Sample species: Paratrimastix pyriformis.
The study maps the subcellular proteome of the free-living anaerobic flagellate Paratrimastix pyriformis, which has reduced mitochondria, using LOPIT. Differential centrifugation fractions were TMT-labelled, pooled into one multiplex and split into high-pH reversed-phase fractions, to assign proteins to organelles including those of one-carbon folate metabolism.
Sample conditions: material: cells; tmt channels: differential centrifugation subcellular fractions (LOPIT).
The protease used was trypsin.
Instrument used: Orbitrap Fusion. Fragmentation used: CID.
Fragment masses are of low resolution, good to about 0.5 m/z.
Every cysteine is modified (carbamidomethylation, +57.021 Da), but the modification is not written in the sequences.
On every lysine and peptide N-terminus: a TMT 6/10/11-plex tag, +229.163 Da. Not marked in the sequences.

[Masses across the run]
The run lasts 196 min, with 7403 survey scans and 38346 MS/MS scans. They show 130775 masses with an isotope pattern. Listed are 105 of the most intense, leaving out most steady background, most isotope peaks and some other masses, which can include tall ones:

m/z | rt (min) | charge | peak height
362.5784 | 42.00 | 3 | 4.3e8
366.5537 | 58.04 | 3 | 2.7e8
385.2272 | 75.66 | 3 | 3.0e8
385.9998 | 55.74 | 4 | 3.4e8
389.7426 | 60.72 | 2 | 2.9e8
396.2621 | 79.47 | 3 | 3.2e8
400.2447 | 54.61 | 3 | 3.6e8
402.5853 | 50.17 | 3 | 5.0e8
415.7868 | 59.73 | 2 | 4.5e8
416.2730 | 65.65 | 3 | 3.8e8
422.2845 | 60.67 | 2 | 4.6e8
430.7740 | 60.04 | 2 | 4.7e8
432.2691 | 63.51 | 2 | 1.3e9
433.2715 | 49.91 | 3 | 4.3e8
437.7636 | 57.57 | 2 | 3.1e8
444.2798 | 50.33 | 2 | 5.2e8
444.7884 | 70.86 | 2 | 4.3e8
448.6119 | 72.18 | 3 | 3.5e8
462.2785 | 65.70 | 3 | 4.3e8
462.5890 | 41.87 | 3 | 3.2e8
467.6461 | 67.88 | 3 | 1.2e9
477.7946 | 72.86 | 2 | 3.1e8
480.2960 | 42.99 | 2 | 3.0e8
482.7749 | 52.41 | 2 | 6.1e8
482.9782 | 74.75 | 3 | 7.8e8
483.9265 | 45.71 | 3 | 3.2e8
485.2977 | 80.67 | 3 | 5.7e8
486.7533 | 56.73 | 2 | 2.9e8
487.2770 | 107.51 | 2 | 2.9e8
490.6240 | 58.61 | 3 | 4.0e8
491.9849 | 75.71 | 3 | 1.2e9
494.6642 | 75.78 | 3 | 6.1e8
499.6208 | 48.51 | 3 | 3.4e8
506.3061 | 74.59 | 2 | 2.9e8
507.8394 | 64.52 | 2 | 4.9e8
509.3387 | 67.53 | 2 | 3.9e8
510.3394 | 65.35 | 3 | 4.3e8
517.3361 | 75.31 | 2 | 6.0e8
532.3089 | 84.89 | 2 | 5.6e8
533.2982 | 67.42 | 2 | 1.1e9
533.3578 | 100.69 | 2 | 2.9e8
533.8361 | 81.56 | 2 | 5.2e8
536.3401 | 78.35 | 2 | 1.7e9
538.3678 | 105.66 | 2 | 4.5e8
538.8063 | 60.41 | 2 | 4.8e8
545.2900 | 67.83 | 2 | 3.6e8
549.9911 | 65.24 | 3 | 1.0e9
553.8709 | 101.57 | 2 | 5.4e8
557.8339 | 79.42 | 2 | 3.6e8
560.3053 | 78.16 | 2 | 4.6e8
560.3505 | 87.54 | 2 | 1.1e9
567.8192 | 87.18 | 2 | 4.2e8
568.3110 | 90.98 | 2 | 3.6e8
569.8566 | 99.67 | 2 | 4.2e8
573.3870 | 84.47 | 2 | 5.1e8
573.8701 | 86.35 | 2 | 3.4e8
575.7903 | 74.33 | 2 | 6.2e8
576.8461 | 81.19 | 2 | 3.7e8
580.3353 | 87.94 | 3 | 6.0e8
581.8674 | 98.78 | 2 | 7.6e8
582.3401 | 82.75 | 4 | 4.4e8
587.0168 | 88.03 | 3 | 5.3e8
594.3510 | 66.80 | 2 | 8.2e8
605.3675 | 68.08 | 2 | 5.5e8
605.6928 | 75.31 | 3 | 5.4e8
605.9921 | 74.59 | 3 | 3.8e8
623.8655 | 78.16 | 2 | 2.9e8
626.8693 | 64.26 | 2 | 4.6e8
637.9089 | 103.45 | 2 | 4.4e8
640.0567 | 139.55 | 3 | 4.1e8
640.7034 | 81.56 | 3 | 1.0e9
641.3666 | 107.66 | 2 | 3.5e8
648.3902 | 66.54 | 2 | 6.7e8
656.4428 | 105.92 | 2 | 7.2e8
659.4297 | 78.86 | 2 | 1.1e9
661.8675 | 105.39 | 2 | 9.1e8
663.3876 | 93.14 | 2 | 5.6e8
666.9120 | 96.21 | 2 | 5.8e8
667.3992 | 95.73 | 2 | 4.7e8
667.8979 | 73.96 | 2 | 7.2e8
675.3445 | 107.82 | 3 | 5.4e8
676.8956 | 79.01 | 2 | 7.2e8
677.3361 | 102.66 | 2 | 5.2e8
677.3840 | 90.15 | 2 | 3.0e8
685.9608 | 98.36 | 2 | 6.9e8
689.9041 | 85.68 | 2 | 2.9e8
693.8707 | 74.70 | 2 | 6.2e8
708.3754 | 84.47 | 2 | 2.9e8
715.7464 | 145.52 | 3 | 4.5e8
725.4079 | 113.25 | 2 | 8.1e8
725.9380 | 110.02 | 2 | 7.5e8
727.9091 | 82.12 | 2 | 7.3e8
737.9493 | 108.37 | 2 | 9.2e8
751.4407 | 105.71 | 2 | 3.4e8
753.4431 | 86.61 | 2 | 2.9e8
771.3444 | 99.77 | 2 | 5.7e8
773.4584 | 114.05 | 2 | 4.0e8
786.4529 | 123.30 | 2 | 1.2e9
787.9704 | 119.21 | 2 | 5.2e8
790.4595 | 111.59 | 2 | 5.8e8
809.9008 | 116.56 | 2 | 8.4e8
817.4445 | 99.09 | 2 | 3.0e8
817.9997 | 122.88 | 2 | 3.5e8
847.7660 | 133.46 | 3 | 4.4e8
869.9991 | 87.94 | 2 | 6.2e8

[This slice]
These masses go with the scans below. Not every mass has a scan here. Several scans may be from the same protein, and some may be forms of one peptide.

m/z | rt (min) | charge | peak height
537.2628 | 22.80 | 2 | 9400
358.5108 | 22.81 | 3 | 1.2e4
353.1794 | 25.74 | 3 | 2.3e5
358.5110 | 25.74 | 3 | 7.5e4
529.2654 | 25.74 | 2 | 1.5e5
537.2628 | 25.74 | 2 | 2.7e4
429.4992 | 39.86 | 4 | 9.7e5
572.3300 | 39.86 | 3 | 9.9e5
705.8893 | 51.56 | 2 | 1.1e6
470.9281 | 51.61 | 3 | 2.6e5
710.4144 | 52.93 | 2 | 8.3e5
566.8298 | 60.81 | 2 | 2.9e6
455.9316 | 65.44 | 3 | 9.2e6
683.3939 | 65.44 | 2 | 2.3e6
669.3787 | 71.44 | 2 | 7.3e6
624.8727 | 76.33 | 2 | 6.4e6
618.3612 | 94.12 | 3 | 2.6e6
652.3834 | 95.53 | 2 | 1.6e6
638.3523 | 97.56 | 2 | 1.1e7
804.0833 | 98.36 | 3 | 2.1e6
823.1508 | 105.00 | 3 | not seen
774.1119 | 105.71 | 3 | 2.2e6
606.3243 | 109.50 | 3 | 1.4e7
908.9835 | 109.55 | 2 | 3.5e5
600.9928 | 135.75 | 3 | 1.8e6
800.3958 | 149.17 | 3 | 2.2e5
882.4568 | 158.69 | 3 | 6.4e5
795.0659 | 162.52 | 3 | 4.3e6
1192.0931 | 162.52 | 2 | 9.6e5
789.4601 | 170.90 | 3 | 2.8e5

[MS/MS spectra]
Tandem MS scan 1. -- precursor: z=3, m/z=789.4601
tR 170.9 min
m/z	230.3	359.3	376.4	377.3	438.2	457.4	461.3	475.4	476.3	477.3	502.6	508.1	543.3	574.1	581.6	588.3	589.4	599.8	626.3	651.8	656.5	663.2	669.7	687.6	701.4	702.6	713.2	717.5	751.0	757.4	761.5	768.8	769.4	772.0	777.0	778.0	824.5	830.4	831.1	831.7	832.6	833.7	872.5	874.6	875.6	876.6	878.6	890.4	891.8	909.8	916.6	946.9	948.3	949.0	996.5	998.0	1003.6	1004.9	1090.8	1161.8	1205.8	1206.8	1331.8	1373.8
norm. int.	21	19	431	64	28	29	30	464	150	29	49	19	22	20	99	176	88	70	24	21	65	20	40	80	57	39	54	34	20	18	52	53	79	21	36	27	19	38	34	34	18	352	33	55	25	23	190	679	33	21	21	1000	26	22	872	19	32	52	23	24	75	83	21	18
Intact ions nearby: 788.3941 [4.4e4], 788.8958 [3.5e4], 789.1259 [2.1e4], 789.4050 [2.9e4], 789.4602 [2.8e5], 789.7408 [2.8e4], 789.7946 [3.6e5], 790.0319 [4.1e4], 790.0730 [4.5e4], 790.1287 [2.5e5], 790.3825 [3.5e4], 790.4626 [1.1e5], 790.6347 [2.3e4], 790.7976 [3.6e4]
Interpretation: IFVTALESDPAYELLVK 99%
From: ceramide glucosyltransferase (PAPYR_7177, A0ABQ8UHK1)
Matched peaks: {"y1": 376.4, "y1+i": 377.3, "y2-H2O": 457.4, "y2": 475.4, "y2+i": 476.3, "y8^2": 581.6, "y3": 588.3, "b11^2": 687.6, "y4": 701.4, "b5": 761.5, "b13^2": 833.7, "b6": 874.6, "b6+i": 875.6, "b14^2": 890.4, "b15^2": 946.9, "b16^2": 996.5, "b7": 1003.6, "b8": 1090.8, "y8": 1161.8, "b9": 1205.8, "b11": 1373.8}

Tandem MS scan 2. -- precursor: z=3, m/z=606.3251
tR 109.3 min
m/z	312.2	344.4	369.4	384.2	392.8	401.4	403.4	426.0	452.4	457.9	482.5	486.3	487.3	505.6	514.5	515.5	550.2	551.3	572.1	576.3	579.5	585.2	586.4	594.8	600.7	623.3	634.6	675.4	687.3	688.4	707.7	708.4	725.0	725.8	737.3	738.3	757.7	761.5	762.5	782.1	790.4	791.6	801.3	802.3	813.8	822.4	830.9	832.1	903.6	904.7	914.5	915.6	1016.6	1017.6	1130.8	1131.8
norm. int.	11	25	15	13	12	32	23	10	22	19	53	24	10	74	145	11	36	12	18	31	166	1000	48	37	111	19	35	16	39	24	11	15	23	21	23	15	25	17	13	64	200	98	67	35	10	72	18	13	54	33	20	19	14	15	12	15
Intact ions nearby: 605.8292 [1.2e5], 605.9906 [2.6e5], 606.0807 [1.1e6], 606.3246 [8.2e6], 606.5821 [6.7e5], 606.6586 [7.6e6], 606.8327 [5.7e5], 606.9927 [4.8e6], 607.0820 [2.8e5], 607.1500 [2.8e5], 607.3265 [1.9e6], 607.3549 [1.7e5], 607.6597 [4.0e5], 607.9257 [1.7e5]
Interpretation: FAGVADLLNHM(ox)VER 99%
From: ornithine carbamoyltransferase (PAPYR_676, M4QW99)
Matched peaks: {"y5^2": 344.4, "y6^2": 401.4, "y3": 403.4, "b7^2": 452.4, "y8^2": 514.5, "y4": 550.2, "y4+i": 551.3, "p-H2O^3": 600.7, "b10^2": 634.6, "y5": 687.3, "b12^2": 757.7, "b6": 790.4, "b6+i": 791.6, "y6": 801.3, "y6+i": 802.3, "b7": 903.6, "b7+i": 904.7}

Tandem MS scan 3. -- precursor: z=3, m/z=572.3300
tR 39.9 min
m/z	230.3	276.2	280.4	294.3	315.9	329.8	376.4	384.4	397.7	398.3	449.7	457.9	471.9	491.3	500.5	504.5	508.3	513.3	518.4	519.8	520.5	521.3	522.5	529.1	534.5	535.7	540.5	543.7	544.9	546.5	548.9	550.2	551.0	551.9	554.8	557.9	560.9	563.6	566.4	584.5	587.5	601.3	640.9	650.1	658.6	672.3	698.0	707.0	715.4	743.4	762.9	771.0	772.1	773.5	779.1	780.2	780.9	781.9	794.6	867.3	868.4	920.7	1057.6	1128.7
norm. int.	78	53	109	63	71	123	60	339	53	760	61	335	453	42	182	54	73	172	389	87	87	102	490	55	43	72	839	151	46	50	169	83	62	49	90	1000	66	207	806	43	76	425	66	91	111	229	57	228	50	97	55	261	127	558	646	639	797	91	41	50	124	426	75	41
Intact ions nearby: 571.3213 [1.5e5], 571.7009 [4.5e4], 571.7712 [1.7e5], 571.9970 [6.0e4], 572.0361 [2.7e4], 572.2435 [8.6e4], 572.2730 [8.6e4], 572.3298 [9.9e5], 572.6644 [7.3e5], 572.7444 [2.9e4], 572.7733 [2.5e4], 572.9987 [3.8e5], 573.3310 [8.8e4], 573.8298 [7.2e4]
Interpretation: KAHFTAPSNQR 99%
From: 60S ribosomal protein L26 (PAPYR_5288, A0ABQ8UN77)
Matched peaks: {"b1^2": 294.3, "b2^2": 329.8, "b3^2": 398.3, "b4^2 or b9^3": 471.9, "y4": 504.5, "b5-H2O^2": 513.3, "y9-H2O^2": 520.5, "b5^2": 522.5, "b6-H2O^2": 548.9, "b6^2": 557.9, "p-H2O^3": 566.4, "b1": 587.5, "y5": 601.3, "b8-H2O^2": 640.9, "b8^2": 650.1, "b2": 658.6, "y6": 672.3, "b9-H2O^2": 698.0, "b9^2": 707.0, "b10^2": 771.0, "y7": 773.5, "y8": 920.7, "y9": 1057.6, "y10": 1128.7}

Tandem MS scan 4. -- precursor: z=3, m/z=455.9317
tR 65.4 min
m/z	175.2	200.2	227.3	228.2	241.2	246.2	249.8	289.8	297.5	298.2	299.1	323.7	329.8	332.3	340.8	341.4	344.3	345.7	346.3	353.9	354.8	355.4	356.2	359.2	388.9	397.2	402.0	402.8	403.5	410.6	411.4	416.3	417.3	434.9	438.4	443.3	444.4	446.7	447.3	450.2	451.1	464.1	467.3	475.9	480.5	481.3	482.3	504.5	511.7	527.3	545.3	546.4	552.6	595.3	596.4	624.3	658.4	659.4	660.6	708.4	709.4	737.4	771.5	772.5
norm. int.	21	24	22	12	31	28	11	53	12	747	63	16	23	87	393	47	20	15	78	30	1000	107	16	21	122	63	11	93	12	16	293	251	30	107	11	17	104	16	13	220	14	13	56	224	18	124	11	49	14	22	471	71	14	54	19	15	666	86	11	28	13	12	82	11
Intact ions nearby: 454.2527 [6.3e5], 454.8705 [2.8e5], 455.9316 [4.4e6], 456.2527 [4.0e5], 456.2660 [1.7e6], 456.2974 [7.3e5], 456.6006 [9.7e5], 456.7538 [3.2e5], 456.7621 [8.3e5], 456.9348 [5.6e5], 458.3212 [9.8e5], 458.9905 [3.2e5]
Interpretation: NHNILEGIAR 99%
From: ceramide glucosyltransferase (PAPYR_7177, A0ABQ8UHK1)
Matched peaks: {"y1": 175.2, "b2^2": 241.2, "y2": 246.2, "b3^2": 298.2, "y6^2": 329.8, "b1": 344.3, "b4^2": 354.8, "y3": 359.2, "b5^2": 411.4, "y4": 416.3, "y4+i": 417.3, "p-H2O^3": 450.2, "b6^2": 475.9, "b2": 481.3, "b2+i": 482.3, "b7^2": 504.5, "y5-H2O": 527.3, "y5": 545.3, "y5+i": 546.4, "b3": 595.3, "b3+i": 596.4, "y6": 658.4, "y6+i": 659.4, "b4": 708.4, "b4+i": 709.4, "y7": 771.5, "y7+i": 772.5}

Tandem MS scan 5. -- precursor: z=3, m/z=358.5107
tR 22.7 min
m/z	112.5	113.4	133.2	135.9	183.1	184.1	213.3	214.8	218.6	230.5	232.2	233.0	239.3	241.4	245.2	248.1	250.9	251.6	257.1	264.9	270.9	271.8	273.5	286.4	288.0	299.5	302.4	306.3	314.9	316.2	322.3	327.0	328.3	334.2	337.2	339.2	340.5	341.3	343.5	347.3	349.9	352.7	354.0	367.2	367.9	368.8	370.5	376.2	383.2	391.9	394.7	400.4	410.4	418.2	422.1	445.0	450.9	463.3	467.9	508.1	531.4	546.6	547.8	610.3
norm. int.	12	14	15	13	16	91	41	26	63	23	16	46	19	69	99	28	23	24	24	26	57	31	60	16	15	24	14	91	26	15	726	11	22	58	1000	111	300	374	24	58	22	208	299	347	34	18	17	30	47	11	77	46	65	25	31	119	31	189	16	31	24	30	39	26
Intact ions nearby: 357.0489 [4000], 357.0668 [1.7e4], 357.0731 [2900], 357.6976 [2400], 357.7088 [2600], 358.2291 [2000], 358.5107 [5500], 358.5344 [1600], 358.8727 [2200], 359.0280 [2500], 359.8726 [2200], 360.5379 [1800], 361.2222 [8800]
Interpretation: HPM(ox)ACGR 85%
From: Uncharacterized protein (PAPYR_11845, A0ABQ8U5D1)
Matched peaks: {"b1^2": 184.1, "a1": 339.2, "p-H2O^3": 352.7, "y6^2": 354.0, "b1": 367.2, "y4": 463.3, "y5": 610.3}

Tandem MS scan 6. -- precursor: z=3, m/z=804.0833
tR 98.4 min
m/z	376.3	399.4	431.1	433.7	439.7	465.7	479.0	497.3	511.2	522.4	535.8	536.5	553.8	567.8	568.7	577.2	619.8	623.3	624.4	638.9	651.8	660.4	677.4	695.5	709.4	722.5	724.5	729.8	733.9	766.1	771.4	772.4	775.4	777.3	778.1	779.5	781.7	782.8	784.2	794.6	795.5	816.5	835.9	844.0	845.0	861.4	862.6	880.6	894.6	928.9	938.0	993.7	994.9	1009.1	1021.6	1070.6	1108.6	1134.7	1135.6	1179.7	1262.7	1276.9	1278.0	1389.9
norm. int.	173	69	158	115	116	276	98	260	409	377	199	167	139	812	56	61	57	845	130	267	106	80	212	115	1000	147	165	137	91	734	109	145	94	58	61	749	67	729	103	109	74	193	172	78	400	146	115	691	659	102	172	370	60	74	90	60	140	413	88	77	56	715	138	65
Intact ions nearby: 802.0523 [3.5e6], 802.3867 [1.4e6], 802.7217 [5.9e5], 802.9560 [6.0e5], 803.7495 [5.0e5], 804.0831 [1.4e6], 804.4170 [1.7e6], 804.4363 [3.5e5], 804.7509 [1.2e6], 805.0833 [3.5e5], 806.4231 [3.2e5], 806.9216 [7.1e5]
Interpretation: ALYM(ox)HCLPADITGVSCK 99%
From: ornithine carbamoyltransferase (PAPYR_676, M4QW99)
Matched peaks: {"y1": 376.3, "b6^2": 511.2, "y2": 536.5, "b7^2": 567.8, "y3": 623.3, "y3+i": 624.4, "y10^2": 638.9, "b9^2": 651.8, "y11^2": 695.5, "b10^2": 709.4, "y4": 722.5, "b4": 724.5, "b11^2": 766.1, "y12^2": 775.4, "y5": 779.5, "b12^2": 816.5, "y13^2": 844.0, "b13^2": 845.0, "b5": 861.4, "y6": 880.6, "b14^2": 894.6, "b15^2": 938.0, "y7": 993.7, "b16-H2O^2": 1009.1, "b6": 1021.6, "y8": 1108.6, "b7": 1134.7, "b7+i": 1135.6, "y9": 1179.7, "y10": 1276.9, "y10+i": 1278.0, "y11": 1389.9}

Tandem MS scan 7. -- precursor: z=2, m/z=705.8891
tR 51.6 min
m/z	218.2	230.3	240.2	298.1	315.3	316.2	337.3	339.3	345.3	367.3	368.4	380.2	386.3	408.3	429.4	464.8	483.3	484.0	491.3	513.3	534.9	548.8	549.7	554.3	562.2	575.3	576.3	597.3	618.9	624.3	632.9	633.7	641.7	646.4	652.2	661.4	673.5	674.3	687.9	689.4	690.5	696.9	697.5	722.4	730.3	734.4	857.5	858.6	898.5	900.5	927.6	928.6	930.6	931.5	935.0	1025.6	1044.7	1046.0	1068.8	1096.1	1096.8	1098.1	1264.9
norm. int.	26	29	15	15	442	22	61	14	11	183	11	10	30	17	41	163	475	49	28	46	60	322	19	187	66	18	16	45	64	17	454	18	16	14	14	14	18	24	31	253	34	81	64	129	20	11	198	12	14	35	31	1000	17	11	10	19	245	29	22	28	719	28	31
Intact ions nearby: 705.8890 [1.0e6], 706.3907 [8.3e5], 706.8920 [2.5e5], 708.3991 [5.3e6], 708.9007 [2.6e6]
Interpretation: HPPQPAAPAPAQ 99%
From: Defective in cullin neddylation protein (PAPYR_654, A0ABQ8UU55)
Matched peaks: {"y2": 218.2, "y3": 315.3, "b1": 367.3, "b1+i": 368.4, "y4": 386.3, "b6^2": 429.4, "b7^2": 464.8, "y5": 483.3, "b8^2": 513.3, "b9^2": 548.8, "y6": 554.3, "b10^2": 597.3, "b11^2": 632.9, "b4": 689.4, "b4+i": 690.5, "p-H2O^2": 696.9, "y8": 722.4, "b6": 857.5, "b6+i": 858.6, "a7": 900.5, "b7": 928.6, "b8": 1025.6, "y11": 1044.7, "b9": 1096.8, "b11": 1264.9}

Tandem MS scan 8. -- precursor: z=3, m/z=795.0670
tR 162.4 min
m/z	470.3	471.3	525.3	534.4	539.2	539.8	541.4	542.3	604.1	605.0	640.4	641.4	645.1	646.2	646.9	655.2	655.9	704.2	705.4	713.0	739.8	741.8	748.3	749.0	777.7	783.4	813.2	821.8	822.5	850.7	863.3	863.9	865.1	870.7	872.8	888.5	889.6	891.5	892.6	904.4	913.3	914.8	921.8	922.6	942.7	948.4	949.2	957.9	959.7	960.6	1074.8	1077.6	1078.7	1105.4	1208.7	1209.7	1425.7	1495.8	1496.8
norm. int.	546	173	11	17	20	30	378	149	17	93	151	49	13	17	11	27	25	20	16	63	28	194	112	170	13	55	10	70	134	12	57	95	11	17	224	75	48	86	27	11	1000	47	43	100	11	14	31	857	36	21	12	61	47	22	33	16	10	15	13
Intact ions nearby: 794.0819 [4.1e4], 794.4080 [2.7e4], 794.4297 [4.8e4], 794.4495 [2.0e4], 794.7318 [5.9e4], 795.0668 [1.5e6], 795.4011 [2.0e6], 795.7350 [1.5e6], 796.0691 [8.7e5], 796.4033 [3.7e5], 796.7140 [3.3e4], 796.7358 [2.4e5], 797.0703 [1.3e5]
Interpretation: QMDTWWMTDAFTVAPVVR 99%
From: Uncharacterized protein (PAPYR_11845, A0ABQ8U5D1)
Matched peaks: {"y4": 470.3, "y5": 541.4, "y5+i": 542.3, "b7^2": 605.0, "y6": 640.4, "y6+i": 641.4, "b9^2": 713.0, "b10^2": 748.3, "b11^2": 821.8, "b12^2": 872.8, "y8": 888.5, "y8+i": 889.6, "b5": 891.5, "b5+i": 892.6, "b13-H2O^2": 913.3, "b14^2": 957.9, "y9": 959.7, "y9+i": 960.6, "b6": 1077.6, "b6+i": 1078.7, "b7": 1208.7, "b7+i": 1209.7}

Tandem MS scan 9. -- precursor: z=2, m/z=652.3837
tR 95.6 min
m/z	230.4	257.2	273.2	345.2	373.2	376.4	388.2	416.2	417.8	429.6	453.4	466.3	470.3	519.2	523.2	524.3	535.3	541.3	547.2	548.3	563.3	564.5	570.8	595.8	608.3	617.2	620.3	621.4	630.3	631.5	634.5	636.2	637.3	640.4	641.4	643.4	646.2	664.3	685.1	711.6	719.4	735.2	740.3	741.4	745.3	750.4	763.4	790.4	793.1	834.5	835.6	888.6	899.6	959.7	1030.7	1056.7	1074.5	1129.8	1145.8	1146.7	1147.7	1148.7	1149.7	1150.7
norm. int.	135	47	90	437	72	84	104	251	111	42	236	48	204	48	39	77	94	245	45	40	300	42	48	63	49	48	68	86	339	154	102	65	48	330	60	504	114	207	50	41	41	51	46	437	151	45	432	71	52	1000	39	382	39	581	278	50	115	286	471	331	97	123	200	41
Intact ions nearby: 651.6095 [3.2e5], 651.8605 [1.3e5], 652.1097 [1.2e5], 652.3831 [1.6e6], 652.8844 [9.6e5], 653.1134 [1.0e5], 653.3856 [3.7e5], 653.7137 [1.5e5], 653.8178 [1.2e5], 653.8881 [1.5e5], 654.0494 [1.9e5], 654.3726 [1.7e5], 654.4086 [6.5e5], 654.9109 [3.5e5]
Relative to scan 8, the neutral mass is about 1079.43 Da lighter. Recurring here: scan 8's y4, y5, y6, y8 and y9.
Interpretation: DAFTVAPVVR 99%
From: Uncharacterized protein (PAPYR_11845, A0ABQ8U5D1)
Matched peaks: {"y2-NH3": 257.2, "b1": 345.2, "y3": 373.2, "a2": 388.2, "b2": 416.2, "y4-NH3": 453.4, "y4": 470.3, "y5-NH3": 524.3, "a3": 535.3, "y5": 541.3, "b3": 563.3, "b3+i": 564.5, "y6": 640.4, "y6+i": 641.4, "p-H2O^2": 643.4, "b4-H2O": 646.2, "b4": 664.3, "y7": 741.4, "b5-H2O": 745.3, "b5": 763.4, "b6": 834.5, "b6+i": 835.6, "y8": 888.6, "y9": 959.7, "b8": 1030.7, "b9": 1129.8}

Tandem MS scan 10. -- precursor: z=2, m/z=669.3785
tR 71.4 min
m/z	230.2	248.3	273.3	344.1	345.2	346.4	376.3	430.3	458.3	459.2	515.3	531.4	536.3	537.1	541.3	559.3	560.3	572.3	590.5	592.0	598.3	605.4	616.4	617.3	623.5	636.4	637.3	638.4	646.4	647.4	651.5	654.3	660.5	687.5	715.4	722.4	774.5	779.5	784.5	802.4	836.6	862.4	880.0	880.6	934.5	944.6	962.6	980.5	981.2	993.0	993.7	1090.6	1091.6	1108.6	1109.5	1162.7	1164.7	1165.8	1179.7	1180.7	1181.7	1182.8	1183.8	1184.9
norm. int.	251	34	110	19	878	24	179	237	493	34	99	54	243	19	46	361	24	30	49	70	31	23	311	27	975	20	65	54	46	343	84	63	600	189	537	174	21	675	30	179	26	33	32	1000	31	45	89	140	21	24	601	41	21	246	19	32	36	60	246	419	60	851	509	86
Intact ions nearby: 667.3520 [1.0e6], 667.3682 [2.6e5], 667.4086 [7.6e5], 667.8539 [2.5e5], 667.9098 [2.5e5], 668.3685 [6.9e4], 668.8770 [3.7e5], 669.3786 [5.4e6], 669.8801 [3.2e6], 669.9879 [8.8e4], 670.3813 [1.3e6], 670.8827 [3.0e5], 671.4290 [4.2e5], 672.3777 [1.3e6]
Compared with scan 6, the neutral mass is about 1072.49 Da lighter. The peaks in common include that scan's y1, y2, y3, y4, y5, y6 and y7.
Interpretation: DITGVSCK 99%
From: ornithine carbamoyltransferase (PAPYR_676, M4QW99)
Matched peaks: {"b1": 345.2, "y1": 376.3, "a2": 430.3, "b2": 458.3, "b2+i": 459.2, "a3": 531.4, "y2": 536.3, "b3-H2O": 541.3, "b3": 559.3, "b3+i": 560.3, "b4-H2O": 598.3, "y3-H2O": 605.4, "b4": 616.4, "b4+i": 617.3, "y3": 623.5, "p-H2O^2": 660.5, "a5": 687.5, "b5": 715.4, "y4": 722.4, "a6": 774.5, "y5": 779.5, "b6-H2O": 784.5, "b6": 802.4, "y6-H2O": 862.4, "y6": 880.6, "a7": 934.5, "b7-H2O": 944.6, "b7": 962.6, "y7": 993.7}

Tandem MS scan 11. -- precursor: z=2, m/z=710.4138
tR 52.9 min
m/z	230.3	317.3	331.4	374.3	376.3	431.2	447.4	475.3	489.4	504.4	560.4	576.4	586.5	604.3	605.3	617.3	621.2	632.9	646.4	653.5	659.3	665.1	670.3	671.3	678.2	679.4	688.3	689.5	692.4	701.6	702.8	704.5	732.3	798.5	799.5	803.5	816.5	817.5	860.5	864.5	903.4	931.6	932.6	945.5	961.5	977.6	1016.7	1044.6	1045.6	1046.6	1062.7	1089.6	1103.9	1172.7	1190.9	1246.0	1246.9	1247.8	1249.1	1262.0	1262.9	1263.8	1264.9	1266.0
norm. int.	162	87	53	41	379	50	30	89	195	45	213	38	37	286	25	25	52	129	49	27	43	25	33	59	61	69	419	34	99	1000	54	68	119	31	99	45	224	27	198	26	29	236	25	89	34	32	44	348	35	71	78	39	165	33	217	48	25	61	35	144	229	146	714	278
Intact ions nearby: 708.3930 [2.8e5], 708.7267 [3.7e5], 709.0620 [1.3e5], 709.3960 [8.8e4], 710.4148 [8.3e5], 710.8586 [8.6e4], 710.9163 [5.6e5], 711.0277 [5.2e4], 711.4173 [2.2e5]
Interpretation: SGTEQQALK 99%
From: DNA helicase (PAPYR_487, A0ABQ8UY60)
Matched peaks: {"b1": 317.3, "b2": 374.3, "y1": 376.3, "a3": 447.4, "b3": 475.3, "y2": 489.4, "y3": 560.4, "a4": 576.4, "b4-H2O": 586.5, "b4": 604.3, "b4+i": 605.3, "y4": 688.3, "p-H2O^2": 701.6, "a5": 704.5, "b5": 732.3, "y5-H2O": 798.5, "y5-NH3": 799.5, "y5": 816.5, "y5+i": 817.5, "b6": 860.5, "b7": 931.6, "b7+i": 932.6, "y6": 945.5, "b8": 1044.6, "b8+i": 1045.6, "y7": 1046.6}

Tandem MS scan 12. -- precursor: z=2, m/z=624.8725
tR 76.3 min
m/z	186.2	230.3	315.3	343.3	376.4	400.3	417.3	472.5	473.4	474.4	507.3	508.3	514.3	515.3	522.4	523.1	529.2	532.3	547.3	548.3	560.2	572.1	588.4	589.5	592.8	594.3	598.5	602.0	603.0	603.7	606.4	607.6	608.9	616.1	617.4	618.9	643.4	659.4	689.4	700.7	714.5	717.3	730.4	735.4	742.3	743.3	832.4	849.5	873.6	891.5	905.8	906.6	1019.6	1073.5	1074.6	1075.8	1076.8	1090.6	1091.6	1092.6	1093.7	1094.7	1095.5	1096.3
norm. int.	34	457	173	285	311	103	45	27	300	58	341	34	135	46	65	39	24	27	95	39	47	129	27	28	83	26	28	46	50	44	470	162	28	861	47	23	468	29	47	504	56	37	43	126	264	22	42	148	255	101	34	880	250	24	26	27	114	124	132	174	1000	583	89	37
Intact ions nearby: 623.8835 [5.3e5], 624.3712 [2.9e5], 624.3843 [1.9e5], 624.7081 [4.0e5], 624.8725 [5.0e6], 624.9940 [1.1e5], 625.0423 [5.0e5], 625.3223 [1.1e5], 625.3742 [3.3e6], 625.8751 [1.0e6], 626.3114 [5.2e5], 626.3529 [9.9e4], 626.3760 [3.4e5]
Interpretation: IGNEVMK 99%
From: Pre-mRNA-splicing factor prp5 (PAPYR_3289, A0ABQ8UP91)
Matched peaks: {"a1": 315.3, "b1": 343.3, "y1": 376.4, "b2": 400.3, "y2": 507.3, "y2+i": 508.3, "b3": 514.3, "b3+i": 515.3, "y3-H2O": 588.4, "y3-NH3": 589.5, "y3": 606.4, "p-H2O^2": 616.1, "b4": 643.4, "a5": 714.5, "y4": 735.4, "b5": 742.3, "b5+i": 743.3, "y5-NH3": 832.4, "y5": 849.5, "b6": 873.6, "y6": 906.6}

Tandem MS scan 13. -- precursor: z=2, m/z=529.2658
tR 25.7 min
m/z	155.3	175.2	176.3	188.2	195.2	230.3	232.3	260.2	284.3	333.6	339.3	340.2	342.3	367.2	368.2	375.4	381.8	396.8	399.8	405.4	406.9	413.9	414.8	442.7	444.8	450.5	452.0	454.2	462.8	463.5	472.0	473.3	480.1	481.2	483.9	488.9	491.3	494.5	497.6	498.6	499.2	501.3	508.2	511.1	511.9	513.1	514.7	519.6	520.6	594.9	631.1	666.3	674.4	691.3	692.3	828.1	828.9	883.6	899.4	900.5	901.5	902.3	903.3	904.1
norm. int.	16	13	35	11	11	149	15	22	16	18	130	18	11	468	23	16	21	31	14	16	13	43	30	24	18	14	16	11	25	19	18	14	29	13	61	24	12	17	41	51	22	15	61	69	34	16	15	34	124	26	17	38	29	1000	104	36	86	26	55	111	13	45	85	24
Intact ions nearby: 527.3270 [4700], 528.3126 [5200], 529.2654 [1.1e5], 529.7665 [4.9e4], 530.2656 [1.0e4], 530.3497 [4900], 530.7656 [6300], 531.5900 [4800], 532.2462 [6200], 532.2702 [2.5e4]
Interpretation: HPMACGR 85%
From: Uncharacterized protein (PAPYR_11845, A0ABQ8U5D1)
Matched peaks: {"a1": 339.3, "b1": 367.2, "b1+i": 368.2, "p-H2O^2": 520.6, "b4": 666.3, "y6": 691.3, "y6+i": 692.3}

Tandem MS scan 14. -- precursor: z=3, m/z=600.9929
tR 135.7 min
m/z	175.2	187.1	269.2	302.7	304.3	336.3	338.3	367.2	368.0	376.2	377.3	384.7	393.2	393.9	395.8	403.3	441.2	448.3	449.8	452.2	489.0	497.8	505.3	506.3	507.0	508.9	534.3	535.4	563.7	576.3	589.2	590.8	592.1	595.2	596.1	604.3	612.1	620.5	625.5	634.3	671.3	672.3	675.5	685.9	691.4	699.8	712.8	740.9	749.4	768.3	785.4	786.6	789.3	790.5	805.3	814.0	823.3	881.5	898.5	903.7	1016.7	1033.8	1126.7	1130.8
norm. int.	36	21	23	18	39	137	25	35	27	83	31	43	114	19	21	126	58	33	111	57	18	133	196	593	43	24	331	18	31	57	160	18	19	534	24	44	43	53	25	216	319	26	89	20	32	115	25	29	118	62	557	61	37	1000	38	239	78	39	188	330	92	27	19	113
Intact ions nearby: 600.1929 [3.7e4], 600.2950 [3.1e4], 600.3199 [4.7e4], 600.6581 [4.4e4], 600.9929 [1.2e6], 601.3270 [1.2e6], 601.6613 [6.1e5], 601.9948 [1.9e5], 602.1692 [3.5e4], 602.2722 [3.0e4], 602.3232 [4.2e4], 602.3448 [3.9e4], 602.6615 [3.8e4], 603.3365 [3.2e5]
Against scan 2, the neutral mass is about 16.00 Da lighter. Recurring here: scan 2's b6, b7, b10^2 and y3. Moved by the same mass, divided by the ion's charge: that scan's b12^2 to 749.4, y4 to 534.3, y5 to 671.3, y5^2 to 336.3, y6 to 785.4.
Interpretation: FAGVADLLNHMVER 99%
From: ornithine carbamoyltransferase (PAPYR_676, M4QW99)
Matched peaks: {"y1": 175.2, "y2": 304.3, "y5^2": 336.3, "y6^2": 393.2, "y3": 403.3, "b2": 448.3, "y7^2": 449.8, "b3": 505.3, "y8^2": 506.3, "b8^2": 508.9, "y4": 534.3, "y4+i": 535.4, "p-H2O^3": 595.2, "b4": 604.3, "b10-H2O^2": 625.5, "b10^2": 634.3, "y5": 671.3, "y5+i": 672.3, "b5": 675.5, "b11^2": 699.8, "b12^2": 749.4, "y6": 785.4, "b6": 790.5, "b13^2": 814.0, "y7-NH3": 881.5, "y7": 898.5, "b7": 903.7, "b8": 1016.7, "y9": 1126.7, "b9": 1130.8}

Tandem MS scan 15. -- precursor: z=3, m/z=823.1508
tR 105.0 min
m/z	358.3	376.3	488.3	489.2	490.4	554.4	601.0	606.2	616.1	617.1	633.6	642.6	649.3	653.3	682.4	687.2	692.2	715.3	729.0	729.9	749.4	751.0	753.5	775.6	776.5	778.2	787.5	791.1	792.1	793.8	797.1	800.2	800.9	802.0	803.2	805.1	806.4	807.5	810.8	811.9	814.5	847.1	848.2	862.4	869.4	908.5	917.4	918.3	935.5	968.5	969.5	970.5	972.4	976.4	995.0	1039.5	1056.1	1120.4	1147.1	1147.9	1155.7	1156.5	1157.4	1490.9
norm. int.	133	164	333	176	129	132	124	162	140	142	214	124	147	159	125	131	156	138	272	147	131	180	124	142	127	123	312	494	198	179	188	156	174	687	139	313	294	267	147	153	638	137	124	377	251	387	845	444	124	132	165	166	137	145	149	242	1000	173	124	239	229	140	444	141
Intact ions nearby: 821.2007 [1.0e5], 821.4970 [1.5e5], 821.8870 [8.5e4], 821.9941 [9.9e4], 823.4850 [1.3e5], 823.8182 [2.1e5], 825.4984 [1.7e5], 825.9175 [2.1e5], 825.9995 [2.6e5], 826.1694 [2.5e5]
Interpretation: GAPVVSEVAPNPLIGRPPVAAAR 90%
From: Viral a-type inclusion protein (PAPYR_11921, A0ABQ8U2U8)
Matched peaks: {"b2": 358.3, "b4": 554.4, "b11-H2O^2": 617.1, "b5": 653.3, "y14^2": 715.3, "b14^2": 787.5, "y16^2": 800.2, "b7": 869.4, "b8": 968.5, "b9": 1039.5, "y21^2": 1056.1, "b22^2": 1147.1}

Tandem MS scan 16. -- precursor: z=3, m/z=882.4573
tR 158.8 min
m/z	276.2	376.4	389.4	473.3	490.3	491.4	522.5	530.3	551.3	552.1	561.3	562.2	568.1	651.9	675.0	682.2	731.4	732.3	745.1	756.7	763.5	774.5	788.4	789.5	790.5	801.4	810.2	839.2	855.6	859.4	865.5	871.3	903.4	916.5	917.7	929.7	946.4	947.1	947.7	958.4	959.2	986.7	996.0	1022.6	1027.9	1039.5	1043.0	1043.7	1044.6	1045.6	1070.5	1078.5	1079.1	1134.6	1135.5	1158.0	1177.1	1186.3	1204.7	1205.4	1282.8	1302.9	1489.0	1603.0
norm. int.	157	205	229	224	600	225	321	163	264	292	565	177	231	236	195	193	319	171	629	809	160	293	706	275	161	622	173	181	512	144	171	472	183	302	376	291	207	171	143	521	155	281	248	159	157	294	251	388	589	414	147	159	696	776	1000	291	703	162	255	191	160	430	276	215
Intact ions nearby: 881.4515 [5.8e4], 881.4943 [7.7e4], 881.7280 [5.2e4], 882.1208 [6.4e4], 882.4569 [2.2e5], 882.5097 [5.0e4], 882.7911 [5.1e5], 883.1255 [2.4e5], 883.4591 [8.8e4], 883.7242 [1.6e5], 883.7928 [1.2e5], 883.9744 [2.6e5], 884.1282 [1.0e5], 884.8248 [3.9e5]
Interpretation: WQMVECAPAWLQQGGLATLTR 99%
From: 2'-5' RNA ligase (PAPYR_8858, A0ABQ8UF59)
Matched peaks: {"y2": 276.2, "y3": 389.4, "y4-NH3": 473.3, "y4": 490.3, "y4+i": 491.4, "y5": 561.3, "y5+i": 562.2, "b9^2": 651.9, "y7": 731.4, "y7+i": 732.3, "b10^2": 745.1, "y14^2": 756.7, "b4": 774.5, "y8": 788.4, "y8+i": 789.5, "b11^2": 801.4, "b12^2": 865.5, "b5": 903.4, "y9": 916.5, "b13^2": 929.7, "b14^2": 958.4, "b15^2": 986.7, "y10": 1044.6, "y10+i": 1045.6, "b17^2": 1078.5, "b7": 1134.6}

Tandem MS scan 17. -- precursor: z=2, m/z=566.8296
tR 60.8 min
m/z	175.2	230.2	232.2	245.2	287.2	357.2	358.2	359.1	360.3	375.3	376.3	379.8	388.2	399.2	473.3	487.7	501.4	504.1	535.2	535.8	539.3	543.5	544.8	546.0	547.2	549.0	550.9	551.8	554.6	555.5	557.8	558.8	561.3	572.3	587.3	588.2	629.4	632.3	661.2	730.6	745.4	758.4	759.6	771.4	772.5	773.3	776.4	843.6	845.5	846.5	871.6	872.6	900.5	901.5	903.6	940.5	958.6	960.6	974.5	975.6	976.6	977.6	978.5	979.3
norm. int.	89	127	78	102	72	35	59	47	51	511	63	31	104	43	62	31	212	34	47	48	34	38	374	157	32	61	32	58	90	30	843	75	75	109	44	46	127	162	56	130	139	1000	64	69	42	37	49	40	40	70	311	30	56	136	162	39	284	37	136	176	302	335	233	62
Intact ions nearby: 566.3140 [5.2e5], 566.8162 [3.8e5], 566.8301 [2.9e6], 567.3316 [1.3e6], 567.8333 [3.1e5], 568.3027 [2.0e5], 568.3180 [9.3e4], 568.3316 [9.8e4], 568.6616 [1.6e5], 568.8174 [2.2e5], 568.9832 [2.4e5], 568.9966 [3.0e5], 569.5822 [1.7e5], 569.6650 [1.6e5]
Interpretation: GTIAGEISR 99%
From: 2'-5' RNA ligase (PAPYR_8858, A0ABQ8UF59)
Matched peaks: {"y1": 175.2, "y2-NH3": 245.2, "b1": 287.2, "y3-H2O": 357.2, "y3-NH3": 358.2, "a2": 360.3, "y3": 375.3, "y3+i": 376.3, "b2": 388.2, "a3": 473.3, "b3": 501.4, "p-H2O^2": 557.8, "y5": 561.3, "b4": 572.3, "b5": 629.4, "y6": 632.3, "y7": 745.4, "b6": 758.4, "b6+i": 759.6, "a7": 843.6, "y8": 846.5, "b7": 871.6, "b7+i": 872.6, "b8-H2O": 940.5, "b8": 958.6}

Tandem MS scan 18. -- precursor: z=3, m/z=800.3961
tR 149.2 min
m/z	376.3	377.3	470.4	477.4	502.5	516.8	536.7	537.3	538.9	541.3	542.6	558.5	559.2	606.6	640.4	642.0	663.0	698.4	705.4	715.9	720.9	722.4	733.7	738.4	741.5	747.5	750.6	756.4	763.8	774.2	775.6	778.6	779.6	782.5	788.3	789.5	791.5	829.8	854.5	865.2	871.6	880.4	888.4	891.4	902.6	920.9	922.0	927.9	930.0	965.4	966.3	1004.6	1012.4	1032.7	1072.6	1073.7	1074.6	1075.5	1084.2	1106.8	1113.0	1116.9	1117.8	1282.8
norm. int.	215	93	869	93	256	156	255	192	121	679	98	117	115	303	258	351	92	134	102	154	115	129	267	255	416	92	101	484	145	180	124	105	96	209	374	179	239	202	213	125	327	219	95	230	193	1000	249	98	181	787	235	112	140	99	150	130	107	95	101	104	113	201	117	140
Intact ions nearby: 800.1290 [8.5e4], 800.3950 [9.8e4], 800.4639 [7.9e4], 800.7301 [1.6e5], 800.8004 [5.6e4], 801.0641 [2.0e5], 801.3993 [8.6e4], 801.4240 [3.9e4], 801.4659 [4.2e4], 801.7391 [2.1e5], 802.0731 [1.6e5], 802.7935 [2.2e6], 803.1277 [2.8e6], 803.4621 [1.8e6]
Compared with scan 8, the neutral mass is about 15.99 Da heavier. The peaks in common include that scan's b5, y4, y5, y6 and y8. Shifted by that mass, divided by the ion's charge: scan 8's b9^2 to 720.9, b10^2 to 756.4, b11^2 to 829.8, b12^2 to 880.4.
Interpretation: QMDTWWM(ox)TDAFTVAPVVR 90%
From: Uncharacterized protein (PAPYR_11845, A0ABQ8U5D1)
Matched peaks: {"y4": 470.4, "y5": 541.3, "y6": 640.4, "b4": 705.4, "b9^2": 720.9, "y7": 741.5, "b10^2": 756.4, "b11^2": 829.8, "b12-H2O^2": 871.6, "b12^2": 880.4, "y8": 888.4, "b5": 891.4, "b13-H2O^2": 920.9, "b13^2": 930.0, "b14^2": 965.4, "b17^2": 1113.0}

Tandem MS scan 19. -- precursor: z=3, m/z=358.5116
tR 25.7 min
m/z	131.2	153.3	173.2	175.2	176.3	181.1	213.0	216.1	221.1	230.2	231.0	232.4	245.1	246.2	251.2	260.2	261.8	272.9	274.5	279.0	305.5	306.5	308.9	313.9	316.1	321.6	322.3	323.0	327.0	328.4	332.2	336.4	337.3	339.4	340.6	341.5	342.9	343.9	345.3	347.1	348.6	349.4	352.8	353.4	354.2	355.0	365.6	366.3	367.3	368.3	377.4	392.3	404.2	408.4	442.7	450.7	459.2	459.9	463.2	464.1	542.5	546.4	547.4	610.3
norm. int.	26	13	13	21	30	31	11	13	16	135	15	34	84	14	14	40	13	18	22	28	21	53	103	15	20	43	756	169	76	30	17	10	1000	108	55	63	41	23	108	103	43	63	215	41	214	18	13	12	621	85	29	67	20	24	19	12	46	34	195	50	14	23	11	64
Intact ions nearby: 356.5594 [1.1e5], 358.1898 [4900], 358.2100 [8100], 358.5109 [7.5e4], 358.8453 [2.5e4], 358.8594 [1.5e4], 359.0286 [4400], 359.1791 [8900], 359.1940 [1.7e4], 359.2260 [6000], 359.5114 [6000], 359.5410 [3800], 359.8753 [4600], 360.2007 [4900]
Same precursor as scan 5, but 3 min later. Recurring here: that scan's b1, y4, y5 and y6^2.
Interpretation: HPM(ox)ACGR 98%
From: Uncharacterized protein (PAPYR_11845, A0ABQ8U5D1)
Matched peaks: {"y1": 175.2, "a1": 339.4, "p-H2O^3": 352.8, "y6^2": 354.2, "b1": 367.3, "b1+i": 368.3, "y3": 392.3, "y4": 463.2, "y4+i": 464.1, "y5": 610.3}

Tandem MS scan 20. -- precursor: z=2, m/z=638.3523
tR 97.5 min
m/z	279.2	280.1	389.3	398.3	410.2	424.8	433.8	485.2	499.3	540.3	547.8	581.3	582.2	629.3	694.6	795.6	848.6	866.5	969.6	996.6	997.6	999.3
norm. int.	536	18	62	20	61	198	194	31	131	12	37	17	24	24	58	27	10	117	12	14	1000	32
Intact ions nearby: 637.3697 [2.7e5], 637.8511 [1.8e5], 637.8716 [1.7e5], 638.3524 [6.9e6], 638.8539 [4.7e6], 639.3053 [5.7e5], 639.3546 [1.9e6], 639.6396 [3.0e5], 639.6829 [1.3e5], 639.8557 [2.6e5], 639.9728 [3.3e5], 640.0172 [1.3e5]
Interpretation: HTLITAMPY 99%
From: Uncharacterized protein (PAPYR_11845, A0ABQ8U5D1)
Matched peaks: {"y2": 279.2, "b5^2": 398.3, "y3": 410.2, "b6-H2O^2": 424.8, "b6^2": 433.8, "b7^2": 499.3, "b8^2": 547.8, "y5": 582.2, "p-H2O^2": 629.3, "b4": 694.6, "b5": 795.6, "b6-H2O": 848.6, "b6": 866.5, "b7": 997.6}

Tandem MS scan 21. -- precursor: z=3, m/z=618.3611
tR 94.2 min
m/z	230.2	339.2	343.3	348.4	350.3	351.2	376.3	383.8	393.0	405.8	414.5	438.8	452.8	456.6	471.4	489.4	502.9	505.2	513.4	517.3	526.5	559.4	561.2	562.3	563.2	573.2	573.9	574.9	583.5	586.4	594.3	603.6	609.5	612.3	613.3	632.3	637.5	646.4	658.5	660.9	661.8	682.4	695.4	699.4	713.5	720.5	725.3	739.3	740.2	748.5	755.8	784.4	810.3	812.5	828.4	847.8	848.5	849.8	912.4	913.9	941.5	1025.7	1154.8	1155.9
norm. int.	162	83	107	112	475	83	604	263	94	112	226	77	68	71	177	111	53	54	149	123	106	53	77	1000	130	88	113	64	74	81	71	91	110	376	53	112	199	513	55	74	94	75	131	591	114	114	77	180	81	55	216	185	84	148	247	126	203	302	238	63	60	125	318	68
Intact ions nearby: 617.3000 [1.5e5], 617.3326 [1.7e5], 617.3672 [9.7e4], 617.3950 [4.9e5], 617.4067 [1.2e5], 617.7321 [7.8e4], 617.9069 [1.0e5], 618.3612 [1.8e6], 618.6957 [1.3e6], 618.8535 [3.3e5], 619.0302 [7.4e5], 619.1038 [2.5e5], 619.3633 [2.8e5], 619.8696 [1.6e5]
Interpretation: IAPTTAQLEHWK 99%
From: ceramide glucosyltransferase (PAPYR_7177, A0ABQ8UHK1)
Matched peaks: {"b1": 343.3, "y3^2": 350.3, "y1": 376.3, "b6-H2O^2": 383.8, "b6^2": 393.0, "b7^2": 456.6, "y5^2": 471.4, "b8^2": 513.4, "y2": 562.3, "y2+i": 563.2, "b4-H2O": 594.3, "b10-H2O^2": 637.5, "b10^2": 646.4, "y3-NH3": 682.4, "b5-H2O": 695.4, "y3": 699.4, "b5": 713.5, "y10^2": 720.5, "b11^2": 739.3, "y11^2": 755.8, "b6": 784.4, "y4": 828.4, "b7": 912.4, "y5": 941.5, "b8": 1025.7, "b9": 1154.8, "b9+i": 1155.9}

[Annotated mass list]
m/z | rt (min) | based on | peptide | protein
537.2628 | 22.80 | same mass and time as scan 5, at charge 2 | HPM(ox)ACGR | Uncharacterized protein (A0ABQ8U5D1)
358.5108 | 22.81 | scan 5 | HPM(ox)ACGR | Uncharacterized protein (A0ABQ8U5D1)
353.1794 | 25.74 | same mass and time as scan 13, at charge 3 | HPMACGR | Uncharacterized protein (A0ABQ8U5D1)
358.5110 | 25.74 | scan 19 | HPM(ox)ACGR | Uncharacterized protein (A0ABQ8U5D1)
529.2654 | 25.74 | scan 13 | HPMACGR | Uncharacterized protein (A0ABQ8U5D1)
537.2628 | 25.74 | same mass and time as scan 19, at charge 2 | HPM(ox)ACGR | Uncharacterized protein (A0ABQ8U5D1)
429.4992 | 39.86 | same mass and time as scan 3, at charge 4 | KAHFTAPSNQR | 60S ribosomal protein L26 (A0ABQ8UN77)
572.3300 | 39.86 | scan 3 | KAHFTAPSNQR | 60S ribosomal protein L26 (A0ABQ8UN77)
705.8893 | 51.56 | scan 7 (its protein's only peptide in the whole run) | HPPQPAAPAPAQ | Defective in cullin neddylation protein (A0ABQ8UU55) (rests on one peptide)
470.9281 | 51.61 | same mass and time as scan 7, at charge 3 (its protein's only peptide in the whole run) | HPPQPAAPAPAQ | Defective in cullin neddylation protein (A0ABQ8UU55) (rests on one peptide)
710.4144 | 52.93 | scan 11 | SGTEQQALK | DNA helicase (A0ABQ8UY60)
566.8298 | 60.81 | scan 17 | GTIAGEISR | 2'-5' RNA ligase (A0ABQ8UF59)
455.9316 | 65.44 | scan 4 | NHNILEGIAR | ceramide glucosyltransferase (A0ABQ8UHK1)
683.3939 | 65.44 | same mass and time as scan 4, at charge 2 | NHNILEGIAR | ceramide glucosyltransferase (A0ABQ8UHK1)
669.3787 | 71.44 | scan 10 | DITGVSCK | ornithine carbamoyltransferase (M4QW99)
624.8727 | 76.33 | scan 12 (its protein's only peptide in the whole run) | IGNEVMK | Pre-mRNA-splicing factor prp5 (A0ABQ8UP91) (rests on one peptide)
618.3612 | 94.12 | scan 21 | IAPTTAQLEHWK | ceramide glucosyltransferase (A0ABQ8UHK1)
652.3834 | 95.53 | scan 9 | DAFTVAPVVR | Uncharacterized protein (A0ABQ8U5D1)
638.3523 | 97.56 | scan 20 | HTLITAMPY | Uncharacterized protein (A0ABQ8U5D1)
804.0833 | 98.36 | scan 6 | ALYM(ox)HCLPADITGVSCK | ornithine carbamoyltransferase (M4QW99)
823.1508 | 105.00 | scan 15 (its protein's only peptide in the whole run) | GAPVVSEVAPNPLIGRPPVAAAR | Viral a-type inclusion protein (A0ABQ8U2U8) (rests on one peptide)
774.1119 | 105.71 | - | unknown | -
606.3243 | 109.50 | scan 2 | FAGVADLLNHM(ox)VER | ornithine carbamoyltransferase (M4QW99)
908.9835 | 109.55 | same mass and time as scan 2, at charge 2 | FAGVADLLNHM(ox)VER | ornithine carbamoyltransferase (M4QW99)
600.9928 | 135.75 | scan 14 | FAGVADLLNHMVER | ornithine carbamoyltransferase (M4QW99)
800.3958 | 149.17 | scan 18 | QMDTWWM(ox)TDAFTVAPVVR | Uncharacterized protein (A0ABQ8U5D1)
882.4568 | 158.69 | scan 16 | WQMVECAPAWLQQGGLATLTR | 2'-5' RNA ligase (A0ABQ8UF59)
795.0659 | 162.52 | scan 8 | QMDTWWMTDAFTVAPVVR | Uncharacterized protein (A0ABQ8U5D1)
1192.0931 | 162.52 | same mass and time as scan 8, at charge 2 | QMDTWWMTDAFTVAPVVR | Uncharacterized protein (A0ABQ8U5D1)
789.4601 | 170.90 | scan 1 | IFVTALESDPAYELLVK | ceramide glucosyltransferase (A0ABQ8UHK1)

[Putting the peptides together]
- Scans 1, 4 and 21: 3 peptides of ceramide glucosyltransferase (PAPYR_7177, A0ABQ8UHK1). These scans cover residues 53-64, 78-94 and 118-127 of its 541 residues.
- Scans 2, 6, 10 and 14: 3 peptides of ornithine carbamoyltransferase (PAPYR_676, M4QW99). These scans cover residues 339-355 and 391-404 of its 412 residues.
- Scans 5, 8, 9, 13, 18, 19 and 20: 4 peptides of Uncharacterized protein (PAPYR_11845, A0ABQ8U5D1). These scans cover residues 108-125, 162-170 and 175-181 of its 248 residues.
- Scans 16 and 17: 2 peptides of 2'-5' RNA ligase (PAPYR_8858, A0ABQ8UF59). These scans cover residues 256-276 and 483-491 of its 570 residues.